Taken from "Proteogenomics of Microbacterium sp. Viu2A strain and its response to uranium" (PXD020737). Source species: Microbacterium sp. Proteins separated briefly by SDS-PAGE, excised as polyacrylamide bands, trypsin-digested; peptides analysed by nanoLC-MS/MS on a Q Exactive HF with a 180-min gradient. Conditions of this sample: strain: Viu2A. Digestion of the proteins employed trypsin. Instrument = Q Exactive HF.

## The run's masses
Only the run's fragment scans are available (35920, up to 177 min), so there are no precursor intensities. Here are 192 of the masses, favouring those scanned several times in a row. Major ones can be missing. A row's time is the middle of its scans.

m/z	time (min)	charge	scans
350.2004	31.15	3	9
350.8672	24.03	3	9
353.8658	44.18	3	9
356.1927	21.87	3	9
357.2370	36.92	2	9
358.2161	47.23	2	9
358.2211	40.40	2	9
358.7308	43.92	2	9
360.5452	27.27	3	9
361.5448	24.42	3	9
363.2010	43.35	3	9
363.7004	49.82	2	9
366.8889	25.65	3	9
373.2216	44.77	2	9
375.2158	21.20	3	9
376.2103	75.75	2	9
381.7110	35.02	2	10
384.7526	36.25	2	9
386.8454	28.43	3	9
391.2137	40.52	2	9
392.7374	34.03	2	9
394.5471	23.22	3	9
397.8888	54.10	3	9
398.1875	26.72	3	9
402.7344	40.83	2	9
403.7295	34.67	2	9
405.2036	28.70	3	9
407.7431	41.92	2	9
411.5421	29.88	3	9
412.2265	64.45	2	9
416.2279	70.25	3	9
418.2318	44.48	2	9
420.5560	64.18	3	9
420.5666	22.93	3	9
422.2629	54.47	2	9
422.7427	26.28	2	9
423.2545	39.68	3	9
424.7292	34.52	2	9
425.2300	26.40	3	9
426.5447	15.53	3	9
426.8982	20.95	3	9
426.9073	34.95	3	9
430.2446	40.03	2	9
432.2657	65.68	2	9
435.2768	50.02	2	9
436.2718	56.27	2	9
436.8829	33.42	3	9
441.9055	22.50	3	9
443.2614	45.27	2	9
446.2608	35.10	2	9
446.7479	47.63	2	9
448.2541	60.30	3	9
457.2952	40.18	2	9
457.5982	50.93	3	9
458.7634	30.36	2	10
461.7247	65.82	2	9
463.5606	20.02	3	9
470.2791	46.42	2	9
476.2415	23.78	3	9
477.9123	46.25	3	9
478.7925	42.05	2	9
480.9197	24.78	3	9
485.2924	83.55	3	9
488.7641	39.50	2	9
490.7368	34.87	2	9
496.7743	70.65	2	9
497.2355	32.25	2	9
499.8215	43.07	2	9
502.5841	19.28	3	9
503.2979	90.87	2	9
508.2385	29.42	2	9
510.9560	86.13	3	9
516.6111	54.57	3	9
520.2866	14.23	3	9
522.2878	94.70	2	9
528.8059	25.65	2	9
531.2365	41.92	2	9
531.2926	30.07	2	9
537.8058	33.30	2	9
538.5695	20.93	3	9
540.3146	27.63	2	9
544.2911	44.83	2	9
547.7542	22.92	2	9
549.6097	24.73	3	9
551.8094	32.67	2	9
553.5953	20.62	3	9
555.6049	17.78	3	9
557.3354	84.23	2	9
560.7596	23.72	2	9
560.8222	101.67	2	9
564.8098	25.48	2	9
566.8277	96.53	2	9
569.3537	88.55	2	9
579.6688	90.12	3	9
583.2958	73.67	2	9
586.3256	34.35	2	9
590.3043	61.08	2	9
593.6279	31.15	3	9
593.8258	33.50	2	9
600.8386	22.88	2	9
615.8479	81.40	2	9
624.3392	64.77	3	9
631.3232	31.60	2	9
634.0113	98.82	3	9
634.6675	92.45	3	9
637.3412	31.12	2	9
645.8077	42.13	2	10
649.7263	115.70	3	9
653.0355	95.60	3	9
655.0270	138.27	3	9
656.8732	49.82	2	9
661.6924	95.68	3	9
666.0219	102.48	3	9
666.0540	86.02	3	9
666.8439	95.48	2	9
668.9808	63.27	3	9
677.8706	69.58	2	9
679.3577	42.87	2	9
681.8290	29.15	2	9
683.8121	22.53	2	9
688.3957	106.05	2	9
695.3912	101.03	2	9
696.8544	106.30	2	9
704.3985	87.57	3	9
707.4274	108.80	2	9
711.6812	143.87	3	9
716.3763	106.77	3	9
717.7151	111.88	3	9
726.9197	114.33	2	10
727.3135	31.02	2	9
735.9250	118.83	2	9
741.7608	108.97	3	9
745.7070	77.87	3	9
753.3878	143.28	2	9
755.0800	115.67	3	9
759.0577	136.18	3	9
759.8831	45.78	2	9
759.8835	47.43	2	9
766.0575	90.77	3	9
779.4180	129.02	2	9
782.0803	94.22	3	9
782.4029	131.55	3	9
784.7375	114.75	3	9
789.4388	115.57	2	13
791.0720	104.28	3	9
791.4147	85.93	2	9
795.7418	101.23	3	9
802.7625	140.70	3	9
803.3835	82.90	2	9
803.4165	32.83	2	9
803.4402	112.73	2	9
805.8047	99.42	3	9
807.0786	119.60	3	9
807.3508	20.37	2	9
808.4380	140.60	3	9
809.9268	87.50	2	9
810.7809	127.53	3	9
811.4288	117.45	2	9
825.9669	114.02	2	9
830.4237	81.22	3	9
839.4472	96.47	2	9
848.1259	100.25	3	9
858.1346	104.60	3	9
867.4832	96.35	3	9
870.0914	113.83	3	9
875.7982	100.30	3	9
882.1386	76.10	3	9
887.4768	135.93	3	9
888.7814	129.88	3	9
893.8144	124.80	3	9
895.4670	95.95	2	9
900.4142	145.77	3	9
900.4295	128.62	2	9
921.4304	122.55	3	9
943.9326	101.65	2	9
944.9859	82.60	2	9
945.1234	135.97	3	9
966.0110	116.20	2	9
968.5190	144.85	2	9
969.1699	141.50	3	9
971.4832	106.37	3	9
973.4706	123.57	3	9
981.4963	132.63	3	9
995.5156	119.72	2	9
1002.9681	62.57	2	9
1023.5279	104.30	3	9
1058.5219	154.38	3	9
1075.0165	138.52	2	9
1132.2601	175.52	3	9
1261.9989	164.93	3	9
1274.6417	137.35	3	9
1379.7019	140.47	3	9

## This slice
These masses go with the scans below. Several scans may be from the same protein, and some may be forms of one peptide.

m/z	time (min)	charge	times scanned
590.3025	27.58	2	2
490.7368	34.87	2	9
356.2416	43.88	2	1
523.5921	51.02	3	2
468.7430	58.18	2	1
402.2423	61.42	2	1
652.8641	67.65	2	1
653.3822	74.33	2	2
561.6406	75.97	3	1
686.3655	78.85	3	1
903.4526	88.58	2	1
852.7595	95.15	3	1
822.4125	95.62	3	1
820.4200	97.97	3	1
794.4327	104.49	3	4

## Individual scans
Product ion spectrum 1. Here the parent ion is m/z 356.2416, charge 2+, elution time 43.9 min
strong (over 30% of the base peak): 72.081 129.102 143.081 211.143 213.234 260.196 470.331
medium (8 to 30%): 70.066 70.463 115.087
Fragment annotation: y2 = 260.196; y4 = 470.331; b2 = 143.081; y1-H2O = 129.102; a2 = 115.087; int(PI) = 211.143; P immonium = 70.066; V immonium = 72.081
Candidate peptides:
* AAVPILK (0.90)
* AAVPLLK (0.05)

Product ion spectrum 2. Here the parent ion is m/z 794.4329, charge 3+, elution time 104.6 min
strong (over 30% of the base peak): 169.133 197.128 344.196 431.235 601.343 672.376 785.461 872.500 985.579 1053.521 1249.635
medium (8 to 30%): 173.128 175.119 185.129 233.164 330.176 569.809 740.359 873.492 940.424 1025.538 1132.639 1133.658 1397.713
Fragment annotation: y1 = 175.119; y4 = 431.235; y6 = 601.343; y7 = 672.376; y8 = 785.461; y9 = 872.500; y10 = 985.579; y11 = 1132.639; b9 = 1053.521; b11 = 1249.635; int(PV-CO) = 169.133; int(IA) = 185.129; int(PV) = 197.128; int(PVF) = 344.196; int(PREEEV) = 740.359
Candidate peptides:
* IPREEEVAEPVFISIAGLGAQR (0.90)

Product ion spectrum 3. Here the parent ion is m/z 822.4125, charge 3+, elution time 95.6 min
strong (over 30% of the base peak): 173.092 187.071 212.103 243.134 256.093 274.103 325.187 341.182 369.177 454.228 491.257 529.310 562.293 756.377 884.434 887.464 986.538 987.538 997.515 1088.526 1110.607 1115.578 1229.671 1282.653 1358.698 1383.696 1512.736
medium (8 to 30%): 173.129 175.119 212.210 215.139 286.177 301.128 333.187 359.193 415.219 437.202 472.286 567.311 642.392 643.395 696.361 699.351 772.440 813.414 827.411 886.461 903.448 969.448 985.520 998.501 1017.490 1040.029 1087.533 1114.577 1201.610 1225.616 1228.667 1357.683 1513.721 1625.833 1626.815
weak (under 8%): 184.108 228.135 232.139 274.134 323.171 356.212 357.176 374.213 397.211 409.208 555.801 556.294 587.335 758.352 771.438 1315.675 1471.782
Fragment annotation: y1 = 175.119; y2 = 232.139; y3 = 333.187; y5 = 491.257; y6 = 562.293; y7 = 699.351; y8 = 756.377; y9 = 827.411; y10 = 884.434; y11 = 997.515; y12 = 1110.607; y12²⁺ = 555.801; y13 = 1225.616; y14 = 1282.653; y15 = 1383.696; y16 = 1512.736; y17 = 1625.833; y17²⁺ = 813.414; y21²⁺ = 1040.029; b2 = 187.071; b3 = 274.103; b3-H2O = 256.093; b4-H2O = 369.177; int(AT) = 173.092; int(PN-CO) = 184.108; int(PN) = 212.103; int(LE-CO) = 215.139; int(NL) = 228.135; int(LE) = 243.134; int(IPN) = 325.187; int(NLE) = 357.176; int(PNLE) = 454.228; int(PNLEI) = 567.311
Candidate peptides:
* ADSIPNLEIETGDILGAGHASATGR (0.99)

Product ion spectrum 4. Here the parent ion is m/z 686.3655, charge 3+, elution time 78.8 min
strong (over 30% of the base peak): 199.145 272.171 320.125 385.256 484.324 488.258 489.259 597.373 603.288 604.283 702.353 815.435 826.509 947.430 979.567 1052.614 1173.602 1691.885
Fragment annotation: y5 = 488.258; y6 = 603.288; y7 = 702.353; y8 = 815.435; b5 = 597.373; b9 = 979.567; b16-H2O = 1691.885
Candidate peptides:
* VRVELPVADC[Carbamidomethyl]TIVDAAGNR via the M+2 peak (0.90)

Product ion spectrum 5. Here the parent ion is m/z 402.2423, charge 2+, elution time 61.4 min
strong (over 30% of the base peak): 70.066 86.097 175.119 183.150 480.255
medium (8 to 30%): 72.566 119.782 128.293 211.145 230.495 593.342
Fragment annotation: y1 = 175.119; y4 = 480.255; y5 = 593.342; b2 = 211.145; a2 = 183.150; P immonium = 70.066; L/I immonium = 86.097
Candidate peptides:
* LPISFAR (0.99)

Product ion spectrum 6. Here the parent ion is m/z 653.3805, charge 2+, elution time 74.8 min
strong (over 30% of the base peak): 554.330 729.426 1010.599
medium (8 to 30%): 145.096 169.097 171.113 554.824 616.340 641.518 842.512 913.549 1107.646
Fragment annotation: y5 = 616.340; y6 = 729.426; y7 = 842.512; y8 = 913.549; y9 = 1010.599; y10 = 1107.646; y10²⁺ = 554.330; a2 = 171.113; int(PA) = 169.097
Candidate peptides:
* PTPPAIIALQER (0.99)

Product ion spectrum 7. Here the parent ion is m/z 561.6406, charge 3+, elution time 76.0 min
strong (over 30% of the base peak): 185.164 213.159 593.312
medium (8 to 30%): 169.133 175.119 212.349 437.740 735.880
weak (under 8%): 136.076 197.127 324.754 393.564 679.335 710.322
Fragment annotation: y1 = 175.119; y7²⁺ = 437.740; y10²⁺ = 593.312; y12²⁺ = 679.335; y13²⁺ = 735.880; b2 = 213.159; a2 = 185.164; int(PV-CO) = 169.133; int(PV) = 197.127
Candidate peptides:
* VLIGDPVDVSDLRER (0.90)

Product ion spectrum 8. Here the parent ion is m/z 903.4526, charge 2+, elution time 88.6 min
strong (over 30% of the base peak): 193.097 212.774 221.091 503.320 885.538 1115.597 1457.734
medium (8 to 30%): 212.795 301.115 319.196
Fragment annotation: y3 = 319.196; y5 = 503.320; y9 = 885.538; y11 = 1115.597; y15 = 1457.734; b2 = 221.091; a2 = 193.097; int(QGD) = 301.115
Candidate peptides:
* GYQGDGLDDPTAILATAK (0.90)

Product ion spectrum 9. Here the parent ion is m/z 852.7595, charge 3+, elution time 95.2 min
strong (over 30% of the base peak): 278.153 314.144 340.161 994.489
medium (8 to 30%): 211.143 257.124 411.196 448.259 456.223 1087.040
Fragment annotation: y2 = 278.153; y4 = 448.259; y18²⁺ = 994.489; b4 = 257.124; b6 = 456.223; int(LP) = 211.143; int(AGGQ) = 314.144
Candidate peptides:
* AAGGQALPIVGDVRDDDDITEAVMK (0.60)

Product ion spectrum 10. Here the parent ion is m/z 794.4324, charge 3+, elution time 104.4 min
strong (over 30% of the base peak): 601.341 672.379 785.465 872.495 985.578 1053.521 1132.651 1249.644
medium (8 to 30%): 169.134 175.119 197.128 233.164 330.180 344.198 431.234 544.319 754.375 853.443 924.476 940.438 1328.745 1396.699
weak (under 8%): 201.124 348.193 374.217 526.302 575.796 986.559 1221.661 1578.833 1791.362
The same precursor as scan 2 and at about the same time. Shared peaks include that scan's y1, y4, y6, y7, y8, y9, y10 and y11.
Fragment annotation: y1 = 175.119; y3 = 374.217; y4 = 431.234; y5 = 544.319; y6 = 601.341; y7 = 672.379; y8 = 785.465; y9 = 872.495; y10 = 985.578; y11 = 1132.651; b6 = 754.375; b7 = 853.443; b8 = 924.476; b9 = 1053.521; b10²⁺ = 575.796; b11 = 1249.644; b12 = 1396.699; b14-H2O = 1578.833; int(PV-CO) = 169.134; int(PV) = 197.128; int(IS) = 201.124; int(FIS-H2O) = 330.180; int(PVF) = 344.198; int(FIS) = 348.193
Candidate peptides:
* IPREEEVAEPVFISIAGLGAQR (0.99)

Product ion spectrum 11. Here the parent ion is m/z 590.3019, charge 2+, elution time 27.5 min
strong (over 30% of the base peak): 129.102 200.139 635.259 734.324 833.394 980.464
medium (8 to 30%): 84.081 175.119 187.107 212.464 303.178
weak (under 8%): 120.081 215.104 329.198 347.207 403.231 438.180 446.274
Fragment annotation: y1 = 175.119; y3 = 303.178; y6 = 635.259; y7 = 734.324; y8 = 833.394; y9 = 980.464; b2 = 200.139; b3 = 347.207; b4 = 446.274; b3-H2O = 329.198; K-NH3 immonium = 84.081; F immonium = 120.081
Candidate peptides:
* AKFVVGC[Carbamidomethyl]DGAR (0.99)

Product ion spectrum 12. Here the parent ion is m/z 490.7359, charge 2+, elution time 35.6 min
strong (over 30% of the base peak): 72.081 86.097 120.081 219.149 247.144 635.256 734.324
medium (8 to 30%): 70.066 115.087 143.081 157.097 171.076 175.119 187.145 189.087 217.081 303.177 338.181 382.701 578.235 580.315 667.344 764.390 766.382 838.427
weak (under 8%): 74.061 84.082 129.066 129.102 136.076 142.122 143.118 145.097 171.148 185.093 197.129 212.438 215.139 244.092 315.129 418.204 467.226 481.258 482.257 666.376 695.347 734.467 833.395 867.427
Relative to scan 11, this peptide measures about 199.13 Da lighter. The peaks in common include scan 11's y1, y3, y6, y7 and y8. Moved by the same mass: that scan's b4 to 247.144 (b2 here).
Fragment annotation: y1 = 175.119; y3 = 303.177; y4 = 418.204; y5 = 578.235; y6 = 635.256; y7 = 734.324; y8 = 833.395; b2 = 247.144; a2 = 219.149; int(GA) = 129.066; int(VG-CO) = 129.102; int(VG) = 157.097; int(DGA) = 244.092; V immonium = 72.081; F immonium = 120.081
Candidate peptides:
* FVVGC[Carbamidomethyl]DGAR (0.99)

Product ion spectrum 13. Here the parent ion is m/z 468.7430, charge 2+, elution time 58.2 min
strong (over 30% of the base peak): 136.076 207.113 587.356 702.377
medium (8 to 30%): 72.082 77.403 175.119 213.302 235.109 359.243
Fragment annotation: y1 = 175.119; y3 = 359.243; y5 = 587.356; y6 = 702.377; b2 = 235.109; a2 = 207.113; Y immonium = 136.076
Candidate peptides:
* AYDLDLAR (0.99)

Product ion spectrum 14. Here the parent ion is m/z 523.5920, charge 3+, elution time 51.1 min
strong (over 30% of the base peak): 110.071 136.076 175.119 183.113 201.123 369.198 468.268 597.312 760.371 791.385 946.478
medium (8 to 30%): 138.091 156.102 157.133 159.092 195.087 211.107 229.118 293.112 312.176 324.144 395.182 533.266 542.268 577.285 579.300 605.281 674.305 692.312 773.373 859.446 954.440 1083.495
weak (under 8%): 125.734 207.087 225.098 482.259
Fragment annotation: y1 = 175.119; y2 = 312.176; y3 = 369.198; y4 = 468.268; y5 = 597.312; y6 = 760.371; y7 = 859.446; y8 = 946.478; y9²⁺ = 542.268; b2 = 229.118; y5-H2O = 579.300; y9-H2O²⁺ = 533.266; b2-H2O = 211.107; b5-H2O = 605.281; b6-H2O = 692.312; b7-H2O = 791.385; b8-H2O = 954.440; b9-H2O = 1083.495; a2 = 201.123; int(GH) = 195.087; int(HS-H2O) = 207.087; int(HS) = 225.098; int(YE) = 293.112; int(WH) = 324.144; int(AWH) = 395.182; H immonium = 110.071; Y immonium = 136.076; W immonium = 159.092
Candidate peptides:
* EVAWHSVYEVGHR (0.99)

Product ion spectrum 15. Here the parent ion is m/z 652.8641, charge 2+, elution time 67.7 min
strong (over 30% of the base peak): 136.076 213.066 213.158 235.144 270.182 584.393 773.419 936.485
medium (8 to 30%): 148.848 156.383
Fragment annotation: y7 = 773.419; y8 = 936.485; b3 = 270.182; int(VI) = 213.158; Y immonium = 136.076
Candidate peptides:
* GVIVYPEGTLTR (0.90)

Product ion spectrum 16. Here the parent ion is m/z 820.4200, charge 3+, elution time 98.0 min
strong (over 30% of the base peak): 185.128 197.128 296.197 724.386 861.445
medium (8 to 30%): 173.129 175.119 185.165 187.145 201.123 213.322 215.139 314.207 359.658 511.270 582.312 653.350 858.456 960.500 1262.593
Fragment annotation: y1 = 175.119; y4 = 511.270; y5 = 582.312; y6 = 653.350; y7 = 724.386; y8 = 861.445; b2 = 215.139; b3 = 314.207; b2-H2O = 197.128; b3-H2O = 296.197; a2 = 187.145; int(TV-CO) = 173.129; int(TV) = 201.123
Candidate peptides:
* LTVISLQQWEDDAVHAAAHQAR (0.90)

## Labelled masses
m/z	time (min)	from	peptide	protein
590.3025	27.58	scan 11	AKFVVGC[Carbamidomethyl]DGAR	3-hydroxybenzoate 4-monooxygenase (A0AAD3ZYF2)
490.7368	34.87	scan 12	FVVGC[Carbamidomethyl]DGAR	3-hydroxybenzoate 4-monooxygenase (A0AAD3ZYF2)
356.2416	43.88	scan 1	AAVPILK	NAD(P)-dependent oxidoreductase (A0ACD4B5H1)
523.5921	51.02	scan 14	EVAWHSVYEVGHR	3-hydroxybenzoate 4-monooxygenase (A0AAD3ZYF2)
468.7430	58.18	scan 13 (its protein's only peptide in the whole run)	AYDLDLAR	DUF4032 domain-containing protein (A0AAJ5V9S2) (rests on one peptide)
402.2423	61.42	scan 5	LPISFAR	Glycoside hydrolase family 3 C-terminal domain-containing protein (A0ACD4B782)
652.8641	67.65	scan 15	GVIVYPEGTLTR	Lysophospholipid acyltransferase family protein (A0AAJ5SGR9)
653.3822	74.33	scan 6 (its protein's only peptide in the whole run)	PTPPAIIALQER	FAD-binding oxidoreductase (A0AAD3X4U5) (rests on one peptide)
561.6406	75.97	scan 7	VLIGDPVDVSDLRER	Lysophospholipid acyltransferase family protein (A0AAJ5SGR9)
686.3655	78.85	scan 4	VRVELPVADC[Carbamidomethyl]TIVDAAGNR via the M+2 peak	Glycoside hydrolase family 3 C-terminal domain-containing protein (A0ACD4B782)
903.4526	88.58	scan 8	GYQGDGLDDPTAILATAK	Glycoside hydrolase family 3 C-terminal domain-containing protein (A0ACD4B782)
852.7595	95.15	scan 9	AAGGQALPIVGDVRDDDDITEAVMK (uncertain)	NAD(P)-dependent oxidoreductase (A0ACD4B5H1), if the peptide is right
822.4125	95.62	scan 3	ADSIPNLEIETGDILGAGHASATGR	sufD
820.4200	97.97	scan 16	LTVISLQQWEDDAVHAAAHQAR	sufD
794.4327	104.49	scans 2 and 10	IPREEEVAEPVFISIAGLGAQR	sufD

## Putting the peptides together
- Scans 2, 3, 10 and 16: 3 peptides of Fe-S cluster assembly protein SufD (sufD, A0A4Y4B7K7, Microbacterium maritypicum). These scans cover residues 130-151, 193-214 and 324-348 of its 405 residues.
- Scans 4, 5 and 8: 3 peptides of Glycoside hydrolase family 3 C-terminal domain-containing protein (NMQ05_01810, A0ACD4B782, Microbacterium maritypicum). These scans cover residues 174-191, 586-592 and 702-720 of its 748 residues.
- Scans 7 and 15: 2 peptides of Lysophospholipid acyltransferase family protein (PWF71_09120, A0AAJ5SGR9, Microbacterium maritypicum). These scans cover residues 125-136 and 190-204 of its 254 residues.
- Scans 11, 12 and 14: 3 peptides of 3-hydroxybenzoate 4-monooxygenase (F6W70_14600, A0AAD3ZYF2, Microbacterium maritypicum). These scans cover residues 199-209 and 309-321 of its 623 residues.